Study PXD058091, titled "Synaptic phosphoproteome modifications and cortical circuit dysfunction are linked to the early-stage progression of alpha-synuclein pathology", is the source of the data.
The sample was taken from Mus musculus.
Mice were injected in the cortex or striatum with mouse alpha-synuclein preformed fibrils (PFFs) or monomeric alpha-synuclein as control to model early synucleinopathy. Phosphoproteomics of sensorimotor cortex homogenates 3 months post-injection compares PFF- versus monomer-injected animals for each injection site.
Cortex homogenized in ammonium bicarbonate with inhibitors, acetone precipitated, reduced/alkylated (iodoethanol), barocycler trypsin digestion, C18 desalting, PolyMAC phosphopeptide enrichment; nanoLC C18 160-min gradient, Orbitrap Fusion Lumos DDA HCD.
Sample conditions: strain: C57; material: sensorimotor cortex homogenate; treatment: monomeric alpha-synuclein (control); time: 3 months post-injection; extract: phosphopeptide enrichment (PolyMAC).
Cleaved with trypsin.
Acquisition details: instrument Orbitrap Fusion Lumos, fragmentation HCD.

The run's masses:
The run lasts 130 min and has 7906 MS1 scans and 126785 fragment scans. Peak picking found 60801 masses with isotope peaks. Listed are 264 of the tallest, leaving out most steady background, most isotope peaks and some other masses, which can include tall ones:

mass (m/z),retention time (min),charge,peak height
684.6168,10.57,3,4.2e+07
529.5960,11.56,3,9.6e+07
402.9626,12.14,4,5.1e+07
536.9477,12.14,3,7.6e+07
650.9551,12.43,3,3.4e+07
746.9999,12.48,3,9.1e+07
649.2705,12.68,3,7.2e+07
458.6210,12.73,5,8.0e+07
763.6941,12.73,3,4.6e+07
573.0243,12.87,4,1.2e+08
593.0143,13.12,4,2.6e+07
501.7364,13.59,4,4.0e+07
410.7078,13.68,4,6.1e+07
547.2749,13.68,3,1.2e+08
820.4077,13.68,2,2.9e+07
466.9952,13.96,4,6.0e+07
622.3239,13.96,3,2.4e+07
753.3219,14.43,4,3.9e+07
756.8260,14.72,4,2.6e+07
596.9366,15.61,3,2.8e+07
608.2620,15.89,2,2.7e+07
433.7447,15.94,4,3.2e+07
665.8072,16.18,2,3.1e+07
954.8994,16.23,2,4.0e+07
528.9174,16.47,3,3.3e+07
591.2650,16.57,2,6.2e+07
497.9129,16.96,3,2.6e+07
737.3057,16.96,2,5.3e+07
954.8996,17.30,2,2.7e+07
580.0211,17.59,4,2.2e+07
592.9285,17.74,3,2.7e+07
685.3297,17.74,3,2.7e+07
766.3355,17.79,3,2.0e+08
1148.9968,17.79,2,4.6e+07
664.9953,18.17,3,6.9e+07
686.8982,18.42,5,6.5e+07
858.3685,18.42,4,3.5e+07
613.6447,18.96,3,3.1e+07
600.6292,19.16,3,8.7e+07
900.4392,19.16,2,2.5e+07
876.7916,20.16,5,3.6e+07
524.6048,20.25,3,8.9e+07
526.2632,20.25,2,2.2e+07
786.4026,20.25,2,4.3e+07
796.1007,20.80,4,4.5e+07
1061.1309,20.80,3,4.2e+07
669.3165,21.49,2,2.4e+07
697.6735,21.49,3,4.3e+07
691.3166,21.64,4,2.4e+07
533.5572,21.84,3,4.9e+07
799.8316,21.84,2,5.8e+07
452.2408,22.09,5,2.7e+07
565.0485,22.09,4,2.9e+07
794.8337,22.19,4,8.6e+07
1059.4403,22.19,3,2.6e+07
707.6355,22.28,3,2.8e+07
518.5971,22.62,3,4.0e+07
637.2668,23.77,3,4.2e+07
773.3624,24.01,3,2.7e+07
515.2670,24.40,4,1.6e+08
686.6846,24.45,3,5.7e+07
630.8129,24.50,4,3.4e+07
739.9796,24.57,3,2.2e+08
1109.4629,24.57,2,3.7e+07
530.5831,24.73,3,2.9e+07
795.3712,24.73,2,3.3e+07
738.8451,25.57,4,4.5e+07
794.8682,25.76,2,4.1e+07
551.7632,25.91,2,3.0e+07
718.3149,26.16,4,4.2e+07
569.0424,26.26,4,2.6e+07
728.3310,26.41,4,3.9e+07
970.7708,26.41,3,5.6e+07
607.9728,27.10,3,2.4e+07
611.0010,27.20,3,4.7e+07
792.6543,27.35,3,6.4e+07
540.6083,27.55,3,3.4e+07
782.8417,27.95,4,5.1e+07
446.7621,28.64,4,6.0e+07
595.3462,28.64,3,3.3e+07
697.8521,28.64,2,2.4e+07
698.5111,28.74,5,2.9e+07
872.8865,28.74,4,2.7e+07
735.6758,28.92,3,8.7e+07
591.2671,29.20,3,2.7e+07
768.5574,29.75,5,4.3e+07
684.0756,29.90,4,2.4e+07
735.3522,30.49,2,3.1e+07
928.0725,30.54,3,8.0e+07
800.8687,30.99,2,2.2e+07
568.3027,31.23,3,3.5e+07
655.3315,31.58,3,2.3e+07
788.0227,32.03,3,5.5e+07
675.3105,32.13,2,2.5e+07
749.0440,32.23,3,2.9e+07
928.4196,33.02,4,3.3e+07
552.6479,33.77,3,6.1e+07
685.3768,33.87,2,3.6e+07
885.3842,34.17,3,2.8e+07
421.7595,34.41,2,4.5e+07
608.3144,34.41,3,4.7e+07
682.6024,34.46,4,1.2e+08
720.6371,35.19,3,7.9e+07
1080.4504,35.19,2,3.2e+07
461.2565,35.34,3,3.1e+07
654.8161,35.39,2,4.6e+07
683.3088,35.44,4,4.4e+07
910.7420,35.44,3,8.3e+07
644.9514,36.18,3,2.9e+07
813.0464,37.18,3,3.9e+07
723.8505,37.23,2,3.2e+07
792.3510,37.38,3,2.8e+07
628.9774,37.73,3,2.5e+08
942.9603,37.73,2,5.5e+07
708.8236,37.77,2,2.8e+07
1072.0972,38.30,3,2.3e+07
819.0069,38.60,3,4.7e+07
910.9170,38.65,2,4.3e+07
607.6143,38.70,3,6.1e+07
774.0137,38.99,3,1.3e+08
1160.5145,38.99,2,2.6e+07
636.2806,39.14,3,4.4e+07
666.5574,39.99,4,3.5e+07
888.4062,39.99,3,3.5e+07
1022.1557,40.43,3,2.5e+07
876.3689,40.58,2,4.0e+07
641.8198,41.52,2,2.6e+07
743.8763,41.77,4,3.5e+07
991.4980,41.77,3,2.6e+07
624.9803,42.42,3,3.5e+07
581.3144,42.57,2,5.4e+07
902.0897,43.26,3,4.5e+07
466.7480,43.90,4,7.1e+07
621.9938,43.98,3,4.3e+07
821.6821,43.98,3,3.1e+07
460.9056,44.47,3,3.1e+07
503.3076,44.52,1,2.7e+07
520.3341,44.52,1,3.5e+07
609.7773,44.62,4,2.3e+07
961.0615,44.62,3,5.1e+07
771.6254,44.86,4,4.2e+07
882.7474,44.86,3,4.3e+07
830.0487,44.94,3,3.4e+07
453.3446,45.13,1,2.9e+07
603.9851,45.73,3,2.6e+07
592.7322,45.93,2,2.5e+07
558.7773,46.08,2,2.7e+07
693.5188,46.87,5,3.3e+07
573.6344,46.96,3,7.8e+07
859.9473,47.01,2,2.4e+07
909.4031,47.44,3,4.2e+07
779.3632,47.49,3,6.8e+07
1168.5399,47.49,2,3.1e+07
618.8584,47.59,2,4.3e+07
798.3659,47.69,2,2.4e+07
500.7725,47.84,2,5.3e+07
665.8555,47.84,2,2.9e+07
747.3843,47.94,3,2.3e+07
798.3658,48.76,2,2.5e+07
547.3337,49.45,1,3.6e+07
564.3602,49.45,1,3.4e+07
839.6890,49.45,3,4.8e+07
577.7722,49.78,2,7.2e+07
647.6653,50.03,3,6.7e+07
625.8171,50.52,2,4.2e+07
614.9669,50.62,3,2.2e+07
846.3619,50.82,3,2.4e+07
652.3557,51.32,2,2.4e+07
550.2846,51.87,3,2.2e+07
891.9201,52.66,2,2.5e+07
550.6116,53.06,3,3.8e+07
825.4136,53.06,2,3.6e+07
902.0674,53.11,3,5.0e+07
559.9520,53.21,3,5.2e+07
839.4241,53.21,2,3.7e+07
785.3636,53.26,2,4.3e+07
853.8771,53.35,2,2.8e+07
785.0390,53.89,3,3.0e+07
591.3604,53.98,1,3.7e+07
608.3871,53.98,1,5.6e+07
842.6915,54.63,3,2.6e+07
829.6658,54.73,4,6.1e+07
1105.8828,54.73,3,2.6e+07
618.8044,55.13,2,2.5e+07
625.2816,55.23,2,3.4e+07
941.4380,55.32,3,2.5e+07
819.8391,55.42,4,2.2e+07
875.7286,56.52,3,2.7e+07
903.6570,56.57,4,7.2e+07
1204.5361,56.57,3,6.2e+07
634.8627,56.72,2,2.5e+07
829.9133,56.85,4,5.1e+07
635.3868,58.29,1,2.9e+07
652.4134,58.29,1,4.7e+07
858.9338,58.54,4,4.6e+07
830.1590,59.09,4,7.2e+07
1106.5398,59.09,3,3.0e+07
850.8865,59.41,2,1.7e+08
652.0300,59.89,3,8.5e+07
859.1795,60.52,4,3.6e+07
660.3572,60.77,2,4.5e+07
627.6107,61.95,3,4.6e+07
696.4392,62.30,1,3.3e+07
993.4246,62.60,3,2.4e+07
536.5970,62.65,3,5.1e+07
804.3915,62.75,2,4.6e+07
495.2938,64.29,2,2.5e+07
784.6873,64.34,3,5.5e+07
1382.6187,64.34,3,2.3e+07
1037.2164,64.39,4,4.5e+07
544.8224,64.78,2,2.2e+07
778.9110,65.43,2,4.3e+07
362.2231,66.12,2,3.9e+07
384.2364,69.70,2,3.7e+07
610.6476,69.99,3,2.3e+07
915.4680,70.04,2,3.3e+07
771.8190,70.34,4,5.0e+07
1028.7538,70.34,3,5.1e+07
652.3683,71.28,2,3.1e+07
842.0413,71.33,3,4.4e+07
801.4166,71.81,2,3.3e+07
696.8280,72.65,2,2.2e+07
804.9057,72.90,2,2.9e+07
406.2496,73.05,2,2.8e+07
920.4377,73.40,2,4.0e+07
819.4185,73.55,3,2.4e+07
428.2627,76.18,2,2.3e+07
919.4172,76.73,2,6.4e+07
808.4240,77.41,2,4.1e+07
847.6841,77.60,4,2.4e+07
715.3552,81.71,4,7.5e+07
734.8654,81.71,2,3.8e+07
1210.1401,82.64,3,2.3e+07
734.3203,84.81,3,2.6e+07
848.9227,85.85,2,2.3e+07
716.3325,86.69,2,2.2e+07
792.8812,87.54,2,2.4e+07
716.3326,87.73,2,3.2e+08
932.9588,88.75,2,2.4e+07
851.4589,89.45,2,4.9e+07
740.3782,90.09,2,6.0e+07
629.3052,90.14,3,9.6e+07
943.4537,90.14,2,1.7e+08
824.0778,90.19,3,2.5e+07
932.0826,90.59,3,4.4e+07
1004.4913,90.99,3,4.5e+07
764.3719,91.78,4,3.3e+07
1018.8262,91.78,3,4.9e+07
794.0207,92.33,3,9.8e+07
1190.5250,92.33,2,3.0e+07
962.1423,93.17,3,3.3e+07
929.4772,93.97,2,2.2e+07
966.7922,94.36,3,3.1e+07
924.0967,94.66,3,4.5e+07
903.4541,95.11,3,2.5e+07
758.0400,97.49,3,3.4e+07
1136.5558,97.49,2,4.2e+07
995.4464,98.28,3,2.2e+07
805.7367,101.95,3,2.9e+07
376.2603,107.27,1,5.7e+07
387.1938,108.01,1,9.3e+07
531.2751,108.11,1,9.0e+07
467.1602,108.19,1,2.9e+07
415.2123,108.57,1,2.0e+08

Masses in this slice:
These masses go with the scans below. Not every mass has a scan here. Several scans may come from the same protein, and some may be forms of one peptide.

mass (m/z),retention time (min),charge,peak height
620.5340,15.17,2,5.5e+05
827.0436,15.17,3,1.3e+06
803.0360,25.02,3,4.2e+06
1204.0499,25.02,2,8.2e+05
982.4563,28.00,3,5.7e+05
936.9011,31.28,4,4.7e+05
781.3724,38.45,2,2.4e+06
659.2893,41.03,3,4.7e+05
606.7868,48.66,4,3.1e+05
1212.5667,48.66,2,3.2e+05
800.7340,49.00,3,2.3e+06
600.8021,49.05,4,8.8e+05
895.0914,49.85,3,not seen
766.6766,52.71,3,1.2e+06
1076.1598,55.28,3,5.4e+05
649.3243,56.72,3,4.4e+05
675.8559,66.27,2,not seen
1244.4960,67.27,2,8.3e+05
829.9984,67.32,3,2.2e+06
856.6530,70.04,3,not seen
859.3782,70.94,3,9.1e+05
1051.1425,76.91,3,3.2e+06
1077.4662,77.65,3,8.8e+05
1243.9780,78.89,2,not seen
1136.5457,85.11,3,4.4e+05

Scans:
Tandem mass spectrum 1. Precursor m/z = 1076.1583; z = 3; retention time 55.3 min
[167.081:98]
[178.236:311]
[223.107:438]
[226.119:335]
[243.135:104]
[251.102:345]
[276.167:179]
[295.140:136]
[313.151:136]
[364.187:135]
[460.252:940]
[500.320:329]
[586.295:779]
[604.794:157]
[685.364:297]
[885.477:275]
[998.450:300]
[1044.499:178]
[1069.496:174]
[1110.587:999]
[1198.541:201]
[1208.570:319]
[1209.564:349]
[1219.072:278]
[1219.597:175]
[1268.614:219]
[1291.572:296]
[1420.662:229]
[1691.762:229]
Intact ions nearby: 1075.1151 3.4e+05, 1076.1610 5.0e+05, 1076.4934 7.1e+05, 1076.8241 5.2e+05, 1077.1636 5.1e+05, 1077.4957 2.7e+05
Match: SYLEEAPERSEGVQDAQEPQSLVGS[Phospho]PSTR
Confidence: strong, 90%
From: Rho guanine nucleotide exchange factor 12 (Arhgef12, F8VQN6)
Assigned peaks: 223.107 is a2, 226.119 is int PQ, 243.135 is int LE, 251.102 is b2, 276.167 is y2, 295.140 is int PQS-H2O, 313.151 is int PQS, 364.187 is b3, 460.252 is y4, 586.295 is y6-H3PO4, 604.794 is y11 2+, 685.364 is y7-H3PO4, 885.477 is y9-H3PO4, 1110.587 is y11-H3PO4, 1208.570 is y11, 1209.564 is y11 isotope, 1219.072 is y22 2+, 1291.572 is b11

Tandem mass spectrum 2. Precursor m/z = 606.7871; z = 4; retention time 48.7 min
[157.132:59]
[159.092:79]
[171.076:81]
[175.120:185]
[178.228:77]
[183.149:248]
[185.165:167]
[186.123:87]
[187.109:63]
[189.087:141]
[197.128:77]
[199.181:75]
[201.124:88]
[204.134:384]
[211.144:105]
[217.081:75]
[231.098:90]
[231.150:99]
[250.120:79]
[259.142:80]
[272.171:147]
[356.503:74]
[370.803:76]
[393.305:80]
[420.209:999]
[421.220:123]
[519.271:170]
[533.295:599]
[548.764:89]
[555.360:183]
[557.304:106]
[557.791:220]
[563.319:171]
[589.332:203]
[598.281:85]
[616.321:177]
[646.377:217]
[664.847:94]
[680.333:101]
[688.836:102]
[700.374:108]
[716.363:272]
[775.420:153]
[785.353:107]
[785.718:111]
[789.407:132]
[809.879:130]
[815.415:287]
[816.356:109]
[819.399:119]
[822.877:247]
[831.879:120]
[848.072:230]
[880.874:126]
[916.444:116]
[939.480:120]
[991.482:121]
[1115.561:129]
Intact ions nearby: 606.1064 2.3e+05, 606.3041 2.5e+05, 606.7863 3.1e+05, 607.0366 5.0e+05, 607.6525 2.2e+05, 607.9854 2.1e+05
Match: ESTESS[Phospho]PGKHLVTSEELISEGK
Confidence: weak, 60%
Other candidates: ESTES[Phospho]SPGKHLVTSEELISEGK (very weak, 15%); EST[Phospho]ESSPGKHLVTSEELISEGK (very weak, 5%)
From: ADP-sugar pyrophosphatase (Nudt5, Q9JKX6), if the peptide is right
Assigned peaks (top candidate): 186.123 is y2-H2O, 187.109 is y2-NH3, 189.087 is a2, 204.134 is y2, 217.081 is b2, 420.209 is y4, 533.295 is y5, 646.377 is y6, 775.420 is y7, 816.356 is b15-H2O 2+, 880.874 is b16-H2O 2+

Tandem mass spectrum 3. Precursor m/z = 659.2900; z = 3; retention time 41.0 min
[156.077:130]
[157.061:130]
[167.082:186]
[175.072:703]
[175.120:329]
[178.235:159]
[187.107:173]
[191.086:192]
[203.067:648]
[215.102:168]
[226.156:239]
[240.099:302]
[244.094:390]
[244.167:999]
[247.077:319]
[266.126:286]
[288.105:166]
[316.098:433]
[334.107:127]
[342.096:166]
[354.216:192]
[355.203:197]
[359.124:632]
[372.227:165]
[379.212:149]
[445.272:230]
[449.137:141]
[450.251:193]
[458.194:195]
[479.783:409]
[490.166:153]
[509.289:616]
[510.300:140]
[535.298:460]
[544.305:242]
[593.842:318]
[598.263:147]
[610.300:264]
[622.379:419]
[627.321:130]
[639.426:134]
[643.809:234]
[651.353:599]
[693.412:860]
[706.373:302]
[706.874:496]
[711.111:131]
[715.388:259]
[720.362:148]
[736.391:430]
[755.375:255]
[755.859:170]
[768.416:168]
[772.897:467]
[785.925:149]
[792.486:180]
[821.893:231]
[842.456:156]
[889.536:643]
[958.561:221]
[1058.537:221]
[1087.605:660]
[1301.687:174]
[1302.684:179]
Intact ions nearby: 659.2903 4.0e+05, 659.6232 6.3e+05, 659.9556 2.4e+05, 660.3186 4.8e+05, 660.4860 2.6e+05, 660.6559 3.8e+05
Match: DSMDQDVES[Phospho]PVAIHQPK
Confidence: very strong, 99%
From: G protein-activated inward rectifier potassium channel 2 (Kcnj6, Q0VB45)
Assigned peaks: 175.072 is a2, 203.067 is b2, 226.156 is y2-H2O, 244.094 is int DQ, 244.167 is y2, 247.077 is int MD, 266.126 is int HQ, 316.098 is b3-H2O, 334.107 is b3, 354.216 is y3-H2O, 355.203 is y3-NH3, 359.124 is int DQD, 372.227 is y3, 379.212 is int IHQ, 445.272 is y8 2+, 449.137 is b4, 450.251 is int AIHQ, 458.194 is int DQDV, 479.783 is y9-H3PO4 2+, 490.166 is int MDQD, 509.289 is y4, 544.305 is y10-H3PO4 2+, 593.842 is y11-H3PO4 2+, 622.379 is y5, 651.353 is y12-H3PO4 2+, 693.412 is y6, 715.388 is y13-H3PO4 2+, 755.375 is y13-H2O 2+, 755.859 is y13-NH3 2+, 772.897 is y14-H3PO4 2+, 792.486 is y7, 821.893 is y14 2+, 889.536 is y8, 958.561 is y9-H3PO4, 1087.605 is y10-H3PO4, 1301.687 is y12-H3PO4, 1302.684 is y12-H3PO4 isotope

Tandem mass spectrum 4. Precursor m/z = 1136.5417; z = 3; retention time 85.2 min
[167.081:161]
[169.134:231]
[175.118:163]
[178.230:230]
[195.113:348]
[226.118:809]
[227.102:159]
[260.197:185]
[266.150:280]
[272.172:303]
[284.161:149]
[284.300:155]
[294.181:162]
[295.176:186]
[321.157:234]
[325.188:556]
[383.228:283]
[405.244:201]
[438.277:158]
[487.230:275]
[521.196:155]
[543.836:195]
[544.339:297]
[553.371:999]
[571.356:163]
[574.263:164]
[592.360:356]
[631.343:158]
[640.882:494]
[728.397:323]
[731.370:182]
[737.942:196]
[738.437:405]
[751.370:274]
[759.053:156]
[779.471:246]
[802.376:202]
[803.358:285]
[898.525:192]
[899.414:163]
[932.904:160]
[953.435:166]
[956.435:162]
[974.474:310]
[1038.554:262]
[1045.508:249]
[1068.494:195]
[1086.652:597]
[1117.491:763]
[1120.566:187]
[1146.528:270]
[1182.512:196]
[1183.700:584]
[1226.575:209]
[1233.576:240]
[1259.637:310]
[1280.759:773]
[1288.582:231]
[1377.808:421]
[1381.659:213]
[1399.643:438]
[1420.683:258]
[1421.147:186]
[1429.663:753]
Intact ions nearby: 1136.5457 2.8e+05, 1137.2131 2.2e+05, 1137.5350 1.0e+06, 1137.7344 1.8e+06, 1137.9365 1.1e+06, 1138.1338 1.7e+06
Match: YSVHSIDTAATSTT[Phospho]PPGS[Phospho]PPPPPPLPEPPVLK
Confidence: moderate, 65%
Other candidates: YSVHSIDTAATST[Phospho]TPPGS[Phospho]PPPPPPLPEPPVLK (very weak, 10%); YSVHSIDTAATST[Phospho]T[Phospho]PPGSPPPPPPLPEPPVLK (very weak, 5%)
From: Death-inducer obliterator 1 (Dido1, Q8C9B9), if the peptide is right
Assigned peaks (top candidate): 260.197 is y2, 294.181 is int PPV, 487.230 is b4, 543.836 is y10 2+, 553.371 is y5, 574.263 is b5, 592.360 is y11 2+, 631.343 is int PPPLPE, 640.882 is y12 2+, 737.942 is y14 2+, 779.471 is y7, 802.376 is b7, 956.435 is b9-H2O, 974.474 is b9, 1045.508 is b10, 1086.652 is y10, 1146.528 is b11, 1183.700 is y11, 1233.576 is b12, 1280.759 is y12, 1377.808 is y13

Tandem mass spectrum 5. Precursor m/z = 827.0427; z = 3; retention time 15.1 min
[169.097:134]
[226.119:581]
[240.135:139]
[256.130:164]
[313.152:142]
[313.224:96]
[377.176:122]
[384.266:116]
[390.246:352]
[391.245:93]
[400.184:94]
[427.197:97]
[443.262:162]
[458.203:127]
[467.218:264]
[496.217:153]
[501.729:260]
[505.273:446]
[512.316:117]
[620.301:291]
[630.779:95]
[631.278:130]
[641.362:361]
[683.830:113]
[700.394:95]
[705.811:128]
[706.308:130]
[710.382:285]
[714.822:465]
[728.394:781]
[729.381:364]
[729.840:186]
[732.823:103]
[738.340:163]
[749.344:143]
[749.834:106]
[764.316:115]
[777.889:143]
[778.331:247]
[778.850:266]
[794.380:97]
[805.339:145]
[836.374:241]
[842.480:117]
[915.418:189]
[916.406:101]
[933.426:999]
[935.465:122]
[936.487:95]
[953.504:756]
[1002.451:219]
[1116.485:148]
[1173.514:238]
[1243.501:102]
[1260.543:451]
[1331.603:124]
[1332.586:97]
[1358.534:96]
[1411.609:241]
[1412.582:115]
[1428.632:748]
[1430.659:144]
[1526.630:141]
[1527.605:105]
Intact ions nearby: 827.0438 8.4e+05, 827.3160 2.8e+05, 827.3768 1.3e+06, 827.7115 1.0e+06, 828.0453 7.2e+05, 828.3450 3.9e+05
Match: KLAAGAESPQPASGNS[Phospho]PSEDDRSK
Confidence: very strong, 99%
From: Protein kinase C epsilon type (Prkce, P16054)
Assigned peaks: 169.097 is int PA, 226.119 is int PQ, 256.130 is int PAS, 313.152 is int SPQ, 313.224 is b3, 384.266 is b4, 390.246 is y3, 427.197 is int PASGN, 467.218 is y8 2+, 501.729 is y9-H3PO4 2+, 505.273 is y4, 512.316 is b6, 620.301 is y5, 630.779 is y12-H3PO4 2+, 631.278 is y12-H3PO4 2+ isotope, 641.362 is b7, 710.382 is b8-H2O, 714.822 is y14-H3PO4 2+, 728.394 is b8, 749.344 is y6, 778.850 is y15-H3PO4 2+, 794.380 is precursor-H3PO4 3+, 836.374 is y7, 915.418 is y8-H2O, 916.406 is y8-NH3, 933.426 is y8, 936.487 is b10-NH3, 953.504 is b10, 1002.451 is y9-H3PO4, 1116.485 is y10-H3PO4, 1173.514 is y11-H3PO4, 1260.543 is y12-H3PO4, 1358.534 is y12, 1428.632 is y14-H3PO4

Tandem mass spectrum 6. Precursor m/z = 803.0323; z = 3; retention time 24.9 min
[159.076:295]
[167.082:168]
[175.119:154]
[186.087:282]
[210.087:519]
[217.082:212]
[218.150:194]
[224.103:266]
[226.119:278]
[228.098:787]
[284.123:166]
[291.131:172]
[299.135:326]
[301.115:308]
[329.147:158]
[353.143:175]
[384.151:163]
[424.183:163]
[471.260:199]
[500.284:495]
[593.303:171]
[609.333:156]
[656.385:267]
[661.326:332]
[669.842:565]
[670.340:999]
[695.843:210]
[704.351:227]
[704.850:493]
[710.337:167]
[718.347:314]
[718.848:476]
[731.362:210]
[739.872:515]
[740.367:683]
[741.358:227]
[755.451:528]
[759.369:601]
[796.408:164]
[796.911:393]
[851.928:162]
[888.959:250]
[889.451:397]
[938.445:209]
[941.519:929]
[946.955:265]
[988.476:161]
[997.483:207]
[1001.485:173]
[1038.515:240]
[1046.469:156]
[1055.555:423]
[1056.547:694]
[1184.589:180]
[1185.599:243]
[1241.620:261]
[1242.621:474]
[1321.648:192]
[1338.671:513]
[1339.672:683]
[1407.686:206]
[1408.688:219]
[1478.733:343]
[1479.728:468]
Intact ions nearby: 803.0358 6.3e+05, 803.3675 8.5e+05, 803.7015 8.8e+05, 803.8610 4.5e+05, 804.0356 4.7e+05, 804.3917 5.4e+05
Match: ASSATDGQLAS[Phospho]PGENGEVRPGQAK
Confidence: strong, 90%
From: Protein kinase C epsilon type (Prkce, P16054)
Assigned peaks: 159.076 is b2, 186.087 is int GQ, 217.082 is int TD, 218.150 is y2, 228.098 is b3-H2O, 284.123 is int PGE, 299.135 is b4-H2O, 301.115 is int DGQ, 471.260 is y9 2+, 500.284 is y5, 656.385 is y6, 661.326 is y13-NH3 2+, 669.842 is y13 2+, 704.351 is y14-H3PO4 2+, 739.872 is y15-H3PO4 2+, 755.451 is y7, 796.408 is y16-H3PO4 2+, 888.959 is y18-H3PO4 2+, 941.519 is y9, 1038.515 is y10-NH3, 1055.555 is y10, 1184.589 is y11, 1185.599 is y11 isotope, 1241.620 is y12, 1321.648 is y13-NH3, 1338.671 is y13, 1339.672 is y13 isotope, 1407.686 is y14-H3PO4, 1408.688 is y14-H3PO4 isotope, 1478.733 is y15-H3PO4, 1479.728 is y15-H3PO4 isotope

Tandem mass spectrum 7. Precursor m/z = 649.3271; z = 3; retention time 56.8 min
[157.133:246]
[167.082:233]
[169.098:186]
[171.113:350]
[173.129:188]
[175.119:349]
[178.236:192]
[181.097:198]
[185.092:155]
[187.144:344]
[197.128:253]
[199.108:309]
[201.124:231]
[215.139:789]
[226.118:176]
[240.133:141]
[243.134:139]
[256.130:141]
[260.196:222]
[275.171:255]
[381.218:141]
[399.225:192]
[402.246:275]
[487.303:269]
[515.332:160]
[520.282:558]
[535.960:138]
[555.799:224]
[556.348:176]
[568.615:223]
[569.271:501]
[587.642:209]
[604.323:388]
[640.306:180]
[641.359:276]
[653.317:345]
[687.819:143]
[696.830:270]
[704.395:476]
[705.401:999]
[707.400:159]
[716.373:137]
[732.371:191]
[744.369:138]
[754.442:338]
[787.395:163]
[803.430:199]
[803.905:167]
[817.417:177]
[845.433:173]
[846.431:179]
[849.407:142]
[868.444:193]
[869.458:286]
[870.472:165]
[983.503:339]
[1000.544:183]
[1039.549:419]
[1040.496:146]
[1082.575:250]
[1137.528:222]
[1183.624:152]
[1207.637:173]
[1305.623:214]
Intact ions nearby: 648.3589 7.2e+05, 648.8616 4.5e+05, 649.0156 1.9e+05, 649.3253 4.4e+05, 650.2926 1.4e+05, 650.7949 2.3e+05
Match: ELPTLSPAPDTGLS[Phospho]PSKR
Confidence: strong, 85%
Other candidates: ELPTLSPAPDT[Phospho]GLSPSKR (very weak, 15%)
From: Isoform 2 of Phosphatidylinositol 4-kinase beta (Pi4kb, Q8BKC8-2) (or a close relative)
Assigned peaks (top candidate): 175.119 is y1, 215.139 is a2, 243.134 is b2, 256.130 is int SPA, 399.225 is int PTLS, 487.303 is y4, 520.282 is y10-H3PO4 2+, 555.799 is y11-H3PO4 2+, 569.271 is y10 2+, 604.323 is y12-H3PO4 2+, 641.359 is b6, 653.317 is y12 2+, 687.819 is y13-H2O 2+, 696.830 is y13 2+, 704.395 is y14-H3PO4 2+, 744.369 is y14-H2O 2+, 803.430 is y16-H3PO4 2+, 803.905 is y15 2+, 1039.549 is y10-H3PO4, 1040.496 is y9, 1137.528 is y10, 1207.637 is y12-H3PO4, 1305.623 is y12

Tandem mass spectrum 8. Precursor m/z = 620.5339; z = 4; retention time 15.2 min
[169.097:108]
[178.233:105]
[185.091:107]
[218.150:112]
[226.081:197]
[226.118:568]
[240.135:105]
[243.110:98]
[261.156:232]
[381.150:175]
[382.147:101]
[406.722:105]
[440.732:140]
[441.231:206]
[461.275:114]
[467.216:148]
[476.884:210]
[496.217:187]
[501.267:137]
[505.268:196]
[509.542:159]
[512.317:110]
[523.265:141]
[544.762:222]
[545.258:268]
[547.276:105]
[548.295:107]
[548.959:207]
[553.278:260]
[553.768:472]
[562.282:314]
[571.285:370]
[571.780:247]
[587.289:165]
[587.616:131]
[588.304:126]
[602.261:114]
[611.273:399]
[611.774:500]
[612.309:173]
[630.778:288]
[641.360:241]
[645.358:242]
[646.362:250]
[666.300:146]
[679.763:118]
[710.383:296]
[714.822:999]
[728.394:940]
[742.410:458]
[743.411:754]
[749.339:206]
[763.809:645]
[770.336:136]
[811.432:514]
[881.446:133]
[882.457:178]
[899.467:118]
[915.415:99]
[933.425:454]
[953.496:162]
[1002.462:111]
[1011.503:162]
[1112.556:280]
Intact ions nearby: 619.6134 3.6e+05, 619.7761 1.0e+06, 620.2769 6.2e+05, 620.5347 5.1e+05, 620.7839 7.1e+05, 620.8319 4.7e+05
The same neutral mass as scan 5, in a different charge state and at about the same time. Recurring here: that scan's b6, b7, b8, b10, y4, y6, y8 and y8 2+.
Match: KLAAGAESPQPASGNS[Phospho]PSEDDRSK
Confidence: moderate, 75%
Other candidates: KLAAGAESPQPAS[Phospho]GNSPSEDDRSK (very weak, 15%)
From: Protein kinase C epsilon type (Prkce, P16054)
Assigned peaks (top candidate): 169.097 is y4 3+, 467.216 is y8 2+, 505.268 is y4, 509.542 is y14 3+, 512.317 is b6, 630.778 is y12-H3PO4 2+, 641.360 is b7, 666.300 is y13-H3PO4 2+, 679.763 is y12 2+, 710.383 is b8-H2O, 714.822 is y14-H3PO4 2+, 728.394 is b8, 749.339 is y6, 763.809 is y14 2+, 915.415 is y8-H2O, 933.425 is y8, 953.496 is b10
Further peaks fit a co-eluting peptide: KTEAPAAAGPEAK, charge 2, m/z 620.83; its peaks: 218.150 is y2, 501.267 is y5, 811.432 is y9, 1011.503 is y11, 1112.556 is y12

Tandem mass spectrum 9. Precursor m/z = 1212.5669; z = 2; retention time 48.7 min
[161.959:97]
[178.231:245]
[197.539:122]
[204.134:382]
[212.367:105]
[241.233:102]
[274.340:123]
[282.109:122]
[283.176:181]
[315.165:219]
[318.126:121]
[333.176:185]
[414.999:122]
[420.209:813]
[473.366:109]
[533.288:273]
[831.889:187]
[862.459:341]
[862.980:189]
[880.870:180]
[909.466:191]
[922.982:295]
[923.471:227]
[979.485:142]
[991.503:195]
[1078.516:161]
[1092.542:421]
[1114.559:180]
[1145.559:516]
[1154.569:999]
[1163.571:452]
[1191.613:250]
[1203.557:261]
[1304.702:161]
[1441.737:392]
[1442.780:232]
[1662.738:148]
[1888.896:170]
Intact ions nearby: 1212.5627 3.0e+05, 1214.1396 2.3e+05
Match: ESTESS[Phospho]PGKHLVTSEELISEGK
Confidence: weak, 45%
Other candidates: ESTES[Phospho]SPGKHLVTSEELISEGK (very weak, 35%); ES[Phospho]TESSPGKHLVTSEELISEGK (very weak, 10%); EST[Phospho]ESSPGKHLVTSEELISEGK (very weak, 5%)
From: ADP-sugar pyrophosphatase (Nudt5, Q9JKX6)
Assigned peaks (top candidate): 204.134 is y2, 283.176 is int PGK, 315.165 is y3-H2O, 318.126 is b3, 333.176 is y3, 420.209 is y4, 533.288 is y5, 862.459 is y16 2+, 880.870 is b16-H2O 2+, 991.503 is y9, 1092.542 is y10, 1163.571 is precursor-H3PO4 2+, 1191.613 is y11, 1203.557 is precursor-H2O 2+, 1304.702 is y12, 1441.737 is y13

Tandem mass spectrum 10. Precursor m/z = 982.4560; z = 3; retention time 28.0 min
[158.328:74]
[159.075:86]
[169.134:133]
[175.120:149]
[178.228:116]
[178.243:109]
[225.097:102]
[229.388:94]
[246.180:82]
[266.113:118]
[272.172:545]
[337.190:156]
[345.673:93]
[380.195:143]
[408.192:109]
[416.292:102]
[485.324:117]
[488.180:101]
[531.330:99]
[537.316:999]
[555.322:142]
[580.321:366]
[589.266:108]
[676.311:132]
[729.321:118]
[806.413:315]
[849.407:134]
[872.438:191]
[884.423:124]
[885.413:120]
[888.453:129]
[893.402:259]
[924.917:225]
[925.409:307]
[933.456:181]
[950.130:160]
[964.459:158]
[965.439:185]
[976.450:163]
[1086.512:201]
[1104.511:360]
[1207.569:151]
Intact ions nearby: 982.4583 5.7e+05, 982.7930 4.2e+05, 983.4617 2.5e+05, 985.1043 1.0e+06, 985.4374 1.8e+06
Match: [Gln->pyro-Glu]-QGPVSHSATQQPVTADKQQSHDPVS[Phospho]PR
Confidence: moderate, 80%
Other candidates: [Gln->pyro-Glu]-QGPVSHSATQQPVTADKQQS[Phospho]HDPVSPR (very weak, 5%)
From: WW domain-containing adapter protein with coiled-coil (Wac, Q924H7)
Assigned peaks (top candidate): 159.075 is int SA, 175.120 is y1, 225.097 is int SH, 266.113 is b3, 272.172 is y2, 537.316 is y5-H3PO4, 589.266 is b6, 676.311 is b7, 849.407 is b17-H2O 2+, 872.438 is y16-H3PO4 2+, 976.450 is b10, 1086.512 is b11-H2O, 1104.511 is b11

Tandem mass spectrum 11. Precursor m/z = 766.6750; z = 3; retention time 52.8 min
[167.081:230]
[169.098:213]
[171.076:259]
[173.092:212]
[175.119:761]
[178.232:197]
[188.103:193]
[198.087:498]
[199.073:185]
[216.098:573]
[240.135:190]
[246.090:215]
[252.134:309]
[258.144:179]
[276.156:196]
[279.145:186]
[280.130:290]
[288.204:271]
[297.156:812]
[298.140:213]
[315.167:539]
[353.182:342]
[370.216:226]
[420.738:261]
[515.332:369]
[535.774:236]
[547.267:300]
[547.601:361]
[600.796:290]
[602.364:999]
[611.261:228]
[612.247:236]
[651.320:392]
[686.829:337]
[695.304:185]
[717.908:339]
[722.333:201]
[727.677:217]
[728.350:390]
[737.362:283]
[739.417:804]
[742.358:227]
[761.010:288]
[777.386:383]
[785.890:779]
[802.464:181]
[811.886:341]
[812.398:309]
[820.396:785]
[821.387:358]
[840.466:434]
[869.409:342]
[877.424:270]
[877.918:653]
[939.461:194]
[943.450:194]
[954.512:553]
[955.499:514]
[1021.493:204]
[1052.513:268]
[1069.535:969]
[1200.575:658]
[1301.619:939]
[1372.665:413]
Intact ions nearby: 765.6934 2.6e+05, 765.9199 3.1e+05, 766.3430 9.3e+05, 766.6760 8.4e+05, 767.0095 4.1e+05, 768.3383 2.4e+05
Match: no peptide assigned

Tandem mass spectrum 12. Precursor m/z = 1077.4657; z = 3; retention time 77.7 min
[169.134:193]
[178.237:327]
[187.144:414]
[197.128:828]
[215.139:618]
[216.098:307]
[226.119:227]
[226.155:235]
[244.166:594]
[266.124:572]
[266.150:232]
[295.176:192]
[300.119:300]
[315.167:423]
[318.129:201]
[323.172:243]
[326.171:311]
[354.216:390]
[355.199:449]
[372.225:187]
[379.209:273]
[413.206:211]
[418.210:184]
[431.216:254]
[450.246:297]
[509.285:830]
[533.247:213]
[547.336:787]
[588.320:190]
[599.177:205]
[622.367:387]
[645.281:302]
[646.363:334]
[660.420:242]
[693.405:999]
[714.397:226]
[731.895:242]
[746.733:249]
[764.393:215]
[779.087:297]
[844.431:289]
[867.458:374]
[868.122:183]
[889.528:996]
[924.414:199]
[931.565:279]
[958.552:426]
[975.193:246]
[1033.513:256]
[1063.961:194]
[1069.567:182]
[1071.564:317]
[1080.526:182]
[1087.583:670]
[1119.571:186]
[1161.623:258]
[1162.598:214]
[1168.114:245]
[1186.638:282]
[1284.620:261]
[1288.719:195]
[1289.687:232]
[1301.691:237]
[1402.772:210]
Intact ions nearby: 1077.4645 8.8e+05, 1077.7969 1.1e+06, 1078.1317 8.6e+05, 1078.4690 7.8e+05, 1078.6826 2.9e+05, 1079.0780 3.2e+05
Compared with scan 3, the neutral mass is about 1254.53 Da heavier. The peaks in common include that scan's y2, y3, y4, y5, y6 and y8.
Match: LTESMTNVLEGDS[Phospho]MDQDVES[Phospho]PVAIHQPK
Confidence: moderate, 70%
Other candidates: LTESMT[Phospho]NVLEGDSMDQDVES[Phospho]PVAIHQPK (very weak, 15%)
From: G protein-activated inward rectifier potassium channel 2 (Kcnj6, Q0VB45)
Assigned peaks (top candidate): 187.144 is a2, 197.128 is b2-H2O, 215.139 is b2, 216.098 is int TN, 226.119 is int QP, 226.155 is y2-H2O, 244.166 is y2, 266.124 is int HQ, 300.119 is int TES-H2O, 315.167 is int TNV, 318.129 is int TES, 326.171 is b3-H2O, 354.216 is y3-H2O, 355.199 is y3-NH3, 372.225 is y3, 379.209 is int IHQ, 413.206 is b4-H2O, 431.216 is b4, 450.246 is int AIHQ, 509.285 is y4, 622.367 is y5, 693.405 is y6, 889.528 is y8, 958.552 is y9-H3PO4, 1087.583 is y10-H3PO4, 1301.691 is y12-H3PO4

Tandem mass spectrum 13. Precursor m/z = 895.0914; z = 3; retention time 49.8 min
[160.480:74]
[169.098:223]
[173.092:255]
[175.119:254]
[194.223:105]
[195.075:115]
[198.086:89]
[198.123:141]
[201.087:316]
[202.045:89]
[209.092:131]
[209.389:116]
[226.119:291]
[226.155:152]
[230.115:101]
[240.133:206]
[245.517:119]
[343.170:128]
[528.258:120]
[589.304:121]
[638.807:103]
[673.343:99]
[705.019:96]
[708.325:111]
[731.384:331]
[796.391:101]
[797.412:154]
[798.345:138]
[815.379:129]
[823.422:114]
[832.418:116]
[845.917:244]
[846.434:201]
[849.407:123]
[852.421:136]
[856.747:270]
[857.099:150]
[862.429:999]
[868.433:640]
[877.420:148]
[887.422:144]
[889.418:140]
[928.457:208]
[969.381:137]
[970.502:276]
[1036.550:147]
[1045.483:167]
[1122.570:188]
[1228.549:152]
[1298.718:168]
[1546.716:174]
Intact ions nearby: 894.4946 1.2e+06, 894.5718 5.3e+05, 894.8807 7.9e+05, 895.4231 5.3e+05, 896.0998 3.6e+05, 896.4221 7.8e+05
Match: RADANLLTDTGTESSPRS[Phospho]PVC[Carbamidomethyl]SLR
Confidence: weak, 40%
Other candidates: RADANLLTDTGTESS[Phospho]PRSPVC[Carbamidomethyl]SLR (very weak, 25%); RADANLLTDT[Phospho]GTESSPRSPVC[Carbamidomethyl]SLR (very weak, 10%); RADANLLTDTGTES[Phospho]SPRSPVC[Carbamidomethyl]SLR (very weak, 5%)
From: Exosome complex component RRP46 (Exosc5, Q9CRA8), if the peptide is right
Assigned peaks (top candidate): 175.119 is y1, 343.170 is b3, 528.258 is b5, 731.384 is y6, 798.345 is y14-NH3 2+, 815.379 is b16 2+, 862.429 is precursor-H3PO4 3+, 889.418 is precursor-NH3 3+, 970.502 is b9, 1228.549 is y22 2+

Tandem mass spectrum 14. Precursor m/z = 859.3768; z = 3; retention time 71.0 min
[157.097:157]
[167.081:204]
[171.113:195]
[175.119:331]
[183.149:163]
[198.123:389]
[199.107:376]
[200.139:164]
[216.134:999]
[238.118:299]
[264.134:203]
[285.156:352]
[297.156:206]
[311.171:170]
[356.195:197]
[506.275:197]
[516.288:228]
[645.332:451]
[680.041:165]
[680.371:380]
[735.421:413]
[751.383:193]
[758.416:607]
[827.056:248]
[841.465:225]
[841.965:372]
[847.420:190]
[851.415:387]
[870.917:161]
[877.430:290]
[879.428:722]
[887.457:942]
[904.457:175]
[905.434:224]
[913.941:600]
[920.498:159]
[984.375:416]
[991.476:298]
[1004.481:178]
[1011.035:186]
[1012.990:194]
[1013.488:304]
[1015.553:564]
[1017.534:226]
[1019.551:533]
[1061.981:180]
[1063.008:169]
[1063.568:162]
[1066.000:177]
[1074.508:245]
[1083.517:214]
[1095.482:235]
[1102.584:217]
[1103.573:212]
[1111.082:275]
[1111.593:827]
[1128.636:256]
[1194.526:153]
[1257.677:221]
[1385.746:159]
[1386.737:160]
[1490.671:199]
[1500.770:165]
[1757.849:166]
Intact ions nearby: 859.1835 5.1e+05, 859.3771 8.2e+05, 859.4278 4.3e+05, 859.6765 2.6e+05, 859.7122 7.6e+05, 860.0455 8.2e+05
Match: SKS[Phospho]APTS[Phospho]PC[Carbamidomethyl]DQELKELENNIR
Confidence: strong, 90%
Other candidates: S[Phospho]KSAPTS[Phospho]PC[Carbamidomethyl]DQELKELENNIR (very weak, 5%)
From: Protein kinase C epsilon type (Prkce, P16054)
Assigned peaks (top candidate): 175.119 is y1, 198.123 is b2-H2O, 199.107 is b2-NH3, 216.134 is b2, 285.156 is b3-H3PO4, 356.195 is b4-H3PO4, 516.288 is y4, 645.332 is y5, 758.416 is y6, 870.917 is y14-NH3 2+, 879.428 is y14 2+, 887.457 is y7, 913.941 is y15-H3PO4 2+, 1012.990 is y17-H3PO4 2+, 1013.488 is y17-H3PO4 2+ isotope, 1015.553 is y8, 1061.981 is y17 2+, 1128.636 is y9, 1257.677 is y10, 1385.746 is y11, 1500.770 is y12, 1757.849 is y14

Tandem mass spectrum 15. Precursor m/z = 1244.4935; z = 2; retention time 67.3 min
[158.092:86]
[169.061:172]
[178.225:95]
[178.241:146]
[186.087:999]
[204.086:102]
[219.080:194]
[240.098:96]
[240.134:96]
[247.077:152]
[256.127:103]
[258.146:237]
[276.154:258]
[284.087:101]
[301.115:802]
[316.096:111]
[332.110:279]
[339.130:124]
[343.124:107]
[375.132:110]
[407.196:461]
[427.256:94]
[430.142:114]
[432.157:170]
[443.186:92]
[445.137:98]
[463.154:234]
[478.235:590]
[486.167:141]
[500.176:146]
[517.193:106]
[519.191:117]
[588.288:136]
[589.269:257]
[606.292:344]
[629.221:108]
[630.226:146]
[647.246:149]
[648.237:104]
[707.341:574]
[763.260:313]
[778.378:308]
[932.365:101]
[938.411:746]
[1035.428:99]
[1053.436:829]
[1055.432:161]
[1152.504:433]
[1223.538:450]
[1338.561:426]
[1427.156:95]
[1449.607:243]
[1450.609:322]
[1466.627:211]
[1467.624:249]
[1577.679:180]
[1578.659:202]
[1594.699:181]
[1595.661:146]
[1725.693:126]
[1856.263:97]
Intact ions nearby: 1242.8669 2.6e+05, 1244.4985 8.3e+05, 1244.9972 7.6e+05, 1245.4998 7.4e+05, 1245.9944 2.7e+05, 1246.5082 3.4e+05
Match: NADMSEDMQQDAVDC[Carbamidomethyl]ATQAMEK
Confidence: very strong, 99%
From: Dynein light chain 2, cytoplasmic (Dynll2, Q9D0M5)
Assigned peaks: 158.092 is a2, 169.061 is b2-NH3, 186.087 is b2, 219.080 is int MS, 247.077 is int DM, 258.146 is y2-H2O, 276.154 is y2, 284.087 is b3-NH3, 301.115 is b3, 332.110 is int SED, 375.132 is int DMQ, 407.196 is y3, 432.157 is b4, 443.186 is int QQDA, 463.154 is int DMSE, 478.235 is y4, 519.191 is b5, 588.288 is y5-H2O, 589.269 is y5-NH3, 606.292 is y5, 630.226 is b6-H2O, 648.237 is b6, 707.341 is y6, 763.260 is b7, 778.378 is y7, 938.411 is y8, 1035.428 is y9-H2O, 1053.436 is y9, 1152.504 is y10, 1223.538 is y11, 1338.561 is y12, 1449.607 is y13-NH3, 1450.609 is y13-NH3 isotope, 1466.627 is y13, 1467.624 is y13 isotope, 1577.679 is y14-NH3, 1594.699 is y14

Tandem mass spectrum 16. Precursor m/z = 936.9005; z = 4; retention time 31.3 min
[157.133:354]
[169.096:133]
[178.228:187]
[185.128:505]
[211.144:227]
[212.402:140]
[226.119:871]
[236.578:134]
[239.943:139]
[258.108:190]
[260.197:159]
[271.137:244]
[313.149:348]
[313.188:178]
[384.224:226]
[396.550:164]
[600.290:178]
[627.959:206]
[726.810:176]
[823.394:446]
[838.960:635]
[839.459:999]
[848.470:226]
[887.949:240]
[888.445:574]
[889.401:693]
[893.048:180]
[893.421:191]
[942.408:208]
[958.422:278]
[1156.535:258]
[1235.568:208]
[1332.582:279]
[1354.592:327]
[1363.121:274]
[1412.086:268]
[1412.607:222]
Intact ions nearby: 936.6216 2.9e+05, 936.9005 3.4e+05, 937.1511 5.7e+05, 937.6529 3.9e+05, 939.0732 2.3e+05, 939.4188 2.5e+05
Match: LAAGAESPQPASGNS[Phospho]PSEDDRSKSAPTS[Phospho]PC[Carbamidomethyl]DQELK
Confidence: weak, 40%
Other candidates: LAAGAES[Phospho]PQPASGNSPSEDDRSKSAPTS[Phospho]PC[Carbamidomethyl]DQELK (very weak, 10%); LAAGAESPQPASGNSPSEDDRSKS[Phospho]APTS[Phospho]PC[Carbamidomethyl]DQELK (very weak, 10%); LAAGAESPQPASGNSPS[Phospho]EDDRSKSAPTS[Phospho]PC[Carbamidomethyl]DQELK (very weak, 5%)
From: Protein kinase C epsilon type (Prkce, P16054), if the peptide is right
Assigned peaks (top candidate): 157.133 is a2, 185.128 is b2, 258.108 is int GAE, 260.197 is y2, 271.137 is int AAGA, 313.149 is int SPQ, 313.188 is b4, 384.224 is b5, 600.290 is b7, 889.401 is y7, 958.422 is y8-H3PO4, 1156.535 is y10-H3PO4, 1412.086 is y25 2+

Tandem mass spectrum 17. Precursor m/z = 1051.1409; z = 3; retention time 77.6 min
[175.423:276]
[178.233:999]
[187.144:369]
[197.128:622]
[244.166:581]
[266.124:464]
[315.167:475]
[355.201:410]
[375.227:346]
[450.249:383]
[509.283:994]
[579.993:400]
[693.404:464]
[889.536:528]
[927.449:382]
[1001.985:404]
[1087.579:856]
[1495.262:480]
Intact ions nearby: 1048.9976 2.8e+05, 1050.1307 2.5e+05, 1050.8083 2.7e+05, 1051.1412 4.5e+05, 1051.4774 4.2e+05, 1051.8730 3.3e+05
Match: LTESMTNVLEGDSMDQDVES[Phospho]PVAIHQPK via the M+1 peak
Confidence: weak, 50%
From: G protein-activated inward rectifier potassium channel 2 (Kcnj6, Q0VB45), if the peptide is right
Assigned peaks: 187.144 is a2, 197.128 is b2-H2O, 244.166 is y2, 266.124 is int HQ, 315.167 is int TNV, 355.201 is y3-NH3, 450.249 is int AIHQ, 509.283 is y4, 693.404 is y6, 889.536 is y8, 1087.579 is y10-H3PO4

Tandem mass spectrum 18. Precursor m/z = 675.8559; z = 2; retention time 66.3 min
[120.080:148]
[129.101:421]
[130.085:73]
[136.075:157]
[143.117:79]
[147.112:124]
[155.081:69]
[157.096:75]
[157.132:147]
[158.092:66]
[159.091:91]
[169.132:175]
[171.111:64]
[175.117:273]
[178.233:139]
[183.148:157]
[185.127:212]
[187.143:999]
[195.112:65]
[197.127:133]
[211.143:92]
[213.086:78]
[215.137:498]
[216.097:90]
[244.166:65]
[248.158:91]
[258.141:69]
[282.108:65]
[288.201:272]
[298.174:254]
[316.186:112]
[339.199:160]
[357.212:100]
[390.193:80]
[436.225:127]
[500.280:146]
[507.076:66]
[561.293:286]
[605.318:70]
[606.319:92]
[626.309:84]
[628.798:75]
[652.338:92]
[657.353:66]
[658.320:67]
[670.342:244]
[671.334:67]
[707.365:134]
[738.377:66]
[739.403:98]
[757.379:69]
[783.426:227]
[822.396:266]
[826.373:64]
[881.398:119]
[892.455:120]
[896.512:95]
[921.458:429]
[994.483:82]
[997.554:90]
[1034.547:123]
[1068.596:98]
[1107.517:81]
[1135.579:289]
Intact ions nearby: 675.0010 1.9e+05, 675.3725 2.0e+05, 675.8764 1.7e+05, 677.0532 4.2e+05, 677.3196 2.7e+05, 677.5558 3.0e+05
Match: IAATILTS[Phospho]PDLR
Confidence: moderate, 80%
Other candidates: IAATILT[Phospho]SPDLR (very weak, 15%)
From: Aspartate aminotransferase, mitochondrial (Got2, P05202)
Assigned peaks (top candidate): 157.132 is a2, 158.092 is y1-NH3, 175.117 is y1, 185.127 is b2, 288.201 is y2, 339.199 is b4-H2O, 357.212 is b4, 500.280 is y4, 670.342 is y6-H3PO4, 783.426 is y7-H3PO4, 881.398 is y7, 896.512 is y8-H3PO4, 994.483 is y8, 997.554 is y9-H3PO4, 1068.596 is y10-H3PO4
Further peaks fit a co-eluting peptide: TLTIVDTGIGMTK, charge 2, m/z 675.37; its peaks: 147.112 is y1, 215.137 is b2, 248.158 is y2, 316.186 is b3, 606.319 is y6, 707.365 is y7, 822.396 is y8, 921.458 is y9, 1034.547 is y10

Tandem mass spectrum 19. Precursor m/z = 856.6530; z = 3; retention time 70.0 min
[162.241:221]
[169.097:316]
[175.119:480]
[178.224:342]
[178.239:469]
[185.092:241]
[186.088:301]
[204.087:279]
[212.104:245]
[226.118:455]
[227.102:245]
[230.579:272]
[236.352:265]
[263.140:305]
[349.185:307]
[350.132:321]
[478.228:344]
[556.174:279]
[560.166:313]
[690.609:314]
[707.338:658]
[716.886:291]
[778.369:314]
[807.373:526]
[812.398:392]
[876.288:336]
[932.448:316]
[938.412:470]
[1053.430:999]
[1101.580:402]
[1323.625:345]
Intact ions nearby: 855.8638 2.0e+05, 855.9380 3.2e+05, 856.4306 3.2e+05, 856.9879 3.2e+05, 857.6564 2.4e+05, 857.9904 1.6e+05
Against scan 15, this peptide measures about 79.96 Da heavier. The peaks in common include scan 15's b2, y4, y6, y7, y8 and y9.
Match: NADMS[Phospho]EDMQQDAVDC[Carbamidomethyl]ATQAMEK
Confidence: strong, 90%
From: Dynein light chain 2, cytoplasmic (Dynll2, Q9D0M5)
Assigned peaks: 186.088 is b2, 478.228 is y4, 707.338 is y6, 778.369 is y7, 876.288 is b8-H3PO4, 938.412 is y8, 1053.430 is y9

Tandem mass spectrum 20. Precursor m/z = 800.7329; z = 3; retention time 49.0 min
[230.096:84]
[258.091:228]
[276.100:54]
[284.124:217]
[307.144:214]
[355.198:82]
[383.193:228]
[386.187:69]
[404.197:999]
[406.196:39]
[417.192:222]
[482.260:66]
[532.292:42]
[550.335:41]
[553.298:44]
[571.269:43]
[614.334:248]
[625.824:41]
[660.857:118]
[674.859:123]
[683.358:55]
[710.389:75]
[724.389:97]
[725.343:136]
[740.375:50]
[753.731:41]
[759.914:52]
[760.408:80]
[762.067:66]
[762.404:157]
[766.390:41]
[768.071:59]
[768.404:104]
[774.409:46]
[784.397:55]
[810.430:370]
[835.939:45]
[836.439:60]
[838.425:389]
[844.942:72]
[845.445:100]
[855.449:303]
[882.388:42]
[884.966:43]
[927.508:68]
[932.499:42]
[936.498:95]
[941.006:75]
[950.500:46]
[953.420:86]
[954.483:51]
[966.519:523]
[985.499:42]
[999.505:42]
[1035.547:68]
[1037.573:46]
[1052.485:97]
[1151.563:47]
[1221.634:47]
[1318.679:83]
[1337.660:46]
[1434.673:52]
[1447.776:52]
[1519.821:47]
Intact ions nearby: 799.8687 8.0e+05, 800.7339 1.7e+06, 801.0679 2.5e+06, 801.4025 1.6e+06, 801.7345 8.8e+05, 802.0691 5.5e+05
Match: MERPGPGIKPGEVVATS[Phospho]PLPC[Carbamidomethyl]K
Confidence: very strong, 98%
From: Inositol-3-phosphate synthase 1 (Isyna1, Q9JHU9)
Assigned peaks: 230.096 is int PC[Carbamidomethyl]-CO, 258.091 is int PC[Carbamidomethyl], 284.124 is int PGE, 307.144 is y2, 383.193 is int PGEV, 386.187 is y3-H2O, 404.197 is y3, 417.192 is b3, 482.260 is int PGEVV, 532.292 is b10 2+, 550.335 is int PGPGIK, 553.298 is int PGEVVA, 571.269 is b5, 614.334 is y5, 674.859 is b13 2+, 683.358 is y6-H3PO4, 724.389 is b14 2+, 725.343 is b7, 759.914 is b15 2+, 768.071 is precursor-H3PO4 3+, 768.404 is precursor-H3PO4 3+ isotope, 784.397 is y7-H3PO4, 810.430 is b16 2+, 838.425 is b8, 844.942 is b17-H3PO4 2+, 845.445 is b17-H3PO4 2+ isotope, 855.449 is y8-H3PO4, 882.388 is y7, 953.420 is y8, 966.519 is b9, 1052.485 is y9, 1151.563 is y10, 1434.673 is y13, 1447.776 is b14

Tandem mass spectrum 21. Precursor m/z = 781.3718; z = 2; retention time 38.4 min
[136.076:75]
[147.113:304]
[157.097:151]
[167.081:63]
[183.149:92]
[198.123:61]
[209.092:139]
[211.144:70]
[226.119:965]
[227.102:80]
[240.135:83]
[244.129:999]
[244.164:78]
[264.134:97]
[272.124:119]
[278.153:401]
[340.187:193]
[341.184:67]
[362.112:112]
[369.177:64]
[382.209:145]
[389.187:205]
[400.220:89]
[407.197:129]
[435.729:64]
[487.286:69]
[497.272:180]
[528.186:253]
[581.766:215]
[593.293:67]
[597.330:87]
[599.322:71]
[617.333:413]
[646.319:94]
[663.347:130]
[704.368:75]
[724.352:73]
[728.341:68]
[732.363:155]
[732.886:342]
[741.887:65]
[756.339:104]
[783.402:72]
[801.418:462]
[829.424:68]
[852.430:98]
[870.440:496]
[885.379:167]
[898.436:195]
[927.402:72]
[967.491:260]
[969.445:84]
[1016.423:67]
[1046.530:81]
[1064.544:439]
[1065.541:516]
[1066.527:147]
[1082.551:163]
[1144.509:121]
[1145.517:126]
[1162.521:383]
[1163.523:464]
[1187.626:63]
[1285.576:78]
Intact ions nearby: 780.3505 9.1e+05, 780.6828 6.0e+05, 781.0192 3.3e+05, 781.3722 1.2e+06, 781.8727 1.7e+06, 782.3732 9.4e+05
Match: GVDKPPS[Phospho]PSPIEMK
Confidence: very strong, 99%
From: BCL11 transcription factor A (Bcl11a, Q9QYE3)
Assigned peaks: 147.113 is y1, 157.097 is b2, 183.149 is int PI-CO, 211.144 is int PI, 244.129 is a3, 272.124 is b3, 278.153 is y2, 340.187 is int PIE, 341.184 is int DKP, 362.112 is int PPS[Phospho], 382.209 is b4-H2O, 389.187 is y3-H2O, 400.220 is b4, 407.197 is y3, 435.729 is y8-H3PO4 2+, 497.272 is b5, 581.766 is y10 2+, 599.322 is y5-H2O, 617.333 is y5, 663.347 is b7-H3PO4, 704.368 is y6, 783.402 is y7-H2O, 801.418 is y7, 870.440 is y8-H3PO4, 927.402 is b9-H2O, 967.491 is y9-H3PO4, 1064.544 is y10-H3PO4, 1065.541 is y10-H3PO4 isotope, 1144.509 is y10-H2O, 1145.517 is y10-H2O isotope, 1162.521 is y10, 1163.523 is y10 isotope

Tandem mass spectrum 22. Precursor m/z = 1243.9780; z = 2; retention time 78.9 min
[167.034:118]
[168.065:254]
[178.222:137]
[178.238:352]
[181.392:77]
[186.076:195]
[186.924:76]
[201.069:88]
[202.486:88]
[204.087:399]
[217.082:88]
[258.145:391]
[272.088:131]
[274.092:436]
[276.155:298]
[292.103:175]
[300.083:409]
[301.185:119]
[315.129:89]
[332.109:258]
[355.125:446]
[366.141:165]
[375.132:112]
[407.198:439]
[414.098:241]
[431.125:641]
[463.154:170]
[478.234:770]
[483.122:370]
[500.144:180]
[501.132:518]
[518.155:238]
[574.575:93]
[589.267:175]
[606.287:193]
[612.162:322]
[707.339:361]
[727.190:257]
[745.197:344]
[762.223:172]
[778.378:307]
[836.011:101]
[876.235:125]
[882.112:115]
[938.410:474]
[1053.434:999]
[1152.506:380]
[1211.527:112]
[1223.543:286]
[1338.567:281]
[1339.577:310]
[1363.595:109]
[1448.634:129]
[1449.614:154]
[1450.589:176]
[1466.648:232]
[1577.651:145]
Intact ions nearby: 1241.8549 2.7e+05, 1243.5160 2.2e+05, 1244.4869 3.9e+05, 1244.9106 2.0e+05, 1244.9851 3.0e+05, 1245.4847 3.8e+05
Compared with scan 15, this peptide measures about 1.03 Da lighter. The peaks in common include that scan's y5, y6, y7, y8, y9, y10, y11 and y12. Moved by the same mass: scan 15's b4 to 431.125, b5 to 518.155, b7 to 762.223.
Match: N[Ammonia-loss]ADM[Oxidation]SEDMQQDAVDC[Carbamidomethyl]ATQAMEK
Confidence: moderate, 70%
From: Dynein light chain 2, cytoplasmic (Dynll2, Q9D0M5), if the peptide is right
Assigned peaks: 217.082 is int SE, 258.145 is y2-H2O, 276.155 is y2, 315.129 is int QDA, 332.109 is int SED, 375.132 is int DMQ, 407.198 is y3, 414.098 is b4-NH3, 431.125 is b4, 463.154 is int SEDM, 478.234 is y4, 500.144 is b5-H2O, 501.132 is b5-NH3, 518.155 is b5, 589.267 is y5-NH3, 606.287 is y5, 707.339 is y6, 745.197 is b7-NH3, 762.223 is b7, 778.378 is y7, 876.235 is b8-NH3, 938.410 is y8, 1053.434 is y9, 1152.506 is y10, 1223.543 is y11, 1338.567 is y12, 1339.577 is y12 isotope, 1448.634 is y13-H2O, 1449.614 is y13-NH3, 1577.651 is y14-NH3

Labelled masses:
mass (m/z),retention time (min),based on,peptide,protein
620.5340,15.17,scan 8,KLAAGAESPQPASGNS[Phospho]PSEDDRSK (site uncertain),Prkce
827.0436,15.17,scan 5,KLAAGAESPQPASGNS[Phospho]PSEDDRSK,Prkce
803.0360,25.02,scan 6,ASSATDGQLAS[Phospho]PGENGEVRPGQAK,Prkce
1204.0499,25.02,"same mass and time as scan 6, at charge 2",ASSATDGQLAS[Phospho]PGENGEVRPGQAK,Prkce
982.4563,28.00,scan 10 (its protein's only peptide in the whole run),[Gln->pyro-Glu]-QGPVSHSATQQPVTADKQQSHDPVS[Phospho]PR (site uncertain),Wac (rests on one peptide)
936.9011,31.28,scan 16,LAAGAESPQPASGNS[Phospho]PSEDDRSKSAPTS[Phospho]PC[Carbamidomethyl]DQELK (only a guess),"Prkce, if the peptide is right"
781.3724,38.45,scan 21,GVDKPPS[Phospho]PSPIEMK,Bcl11a
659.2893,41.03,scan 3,DSMDQDVES[Phospho]PVAIHQPK,Kcnj6
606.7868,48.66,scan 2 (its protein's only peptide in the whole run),ESTESS[Phospho]PGKHLVTSEELISEGK (uncertain),"Nudt5, if the peptide is right (rests on one peptide)"
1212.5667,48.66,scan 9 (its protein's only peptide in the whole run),ESTESS[Phospho]PGKHLVTSEELISEGK (site uncertain),Nudt5 (rests on one peptide)
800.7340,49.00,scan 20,MERPGPGIKPGEVVATS[Phospho]PLPC[Carbamidomethyl]K,Isyna1
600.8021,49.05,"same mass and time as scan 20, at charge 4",MERPGPGIKPGEVVATS[Phospho]PLPC[Carbamidomethyl]K,Isyna1
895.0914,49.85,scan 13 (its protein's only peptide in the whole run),RADANLLTDTGTESSPRS[Phospho]PVC[Carbamidomethyl]SLR (only a guess),"Exosc5, if the peptide is right (rests on one peptide)"
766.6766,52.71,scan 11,no label,-
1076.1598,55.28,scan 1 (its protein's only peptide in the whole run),SYLEEAPERSEGVQDAQEPQSLVGS[Phospho]PSTR,Arhgef12 (rests on one peptide)
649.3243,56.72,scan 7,ELPTLSPAPDTGLS[Phospho]PSKR (site uncertain),Pi4kb (or a close relative)
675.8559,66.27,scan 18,IAATILTS[Phospho]PDLR (site uncertain),Got2
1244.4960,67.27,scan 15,NADMSEDMQQDAVDC[Carbamidomethyl]ATQAMEK,Dynll2
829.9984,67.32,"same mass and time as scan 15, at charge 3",NADMSEDMQQDAVDC[Carbamidomethyl]ATQAMEK,Dynll2
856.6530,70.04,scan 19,NADMS[Phospho]EDMQQDAVDC[Carbamidomethyl]ATQAMEK,Dynll2
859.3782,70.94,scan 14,SKS[Phospho]APTS[Phospho]PC[Carbamidomethyl]DQELKELENNIR (site uncertain),Prkce
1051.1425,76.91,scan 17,LTESMTNVLEGDSMDQDVES[Phospho]PVAIHQPK via the M+1 peak (uncertain),"Kcnj6, if the peptide is right"
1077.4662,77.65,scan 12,LTESMTNVLEGDS[Phospho]MDQDVES[Phospho]PVAIHQPK (site uncertain),Kcnj6
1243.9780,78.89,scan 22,N[Ammonia-loss]ADM[Oxidation]SEDMQQDAVDC[Carbamidomethyl]ATQAMEK (uncertain),"Dynll2, if the peptide is right"
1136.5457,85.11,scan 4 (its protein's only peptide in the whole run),YSVHSIDTAATSTT[Phospho]PPGS[Phospho]PPPPPPLPEPPVLK (uncertain),"Dido1, if the peptide is right (rests on one peptide)"

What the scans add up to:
- Scans 3 and 12: 2 peptides of G protein-activated inward rectifier potassium channel 2 (Kcnj6, Q0VB45). These scans cover residues 6-33 of its 425 residues. Scan 17 may belong here too.
- Scans 5, 6, 8 and 14: 3 peptides of Protein kinase C epsilon type (Prkce, P16054). These scans cover residues 322-364 and 378-401 of its 737 residues. Scan 16 may belong here too.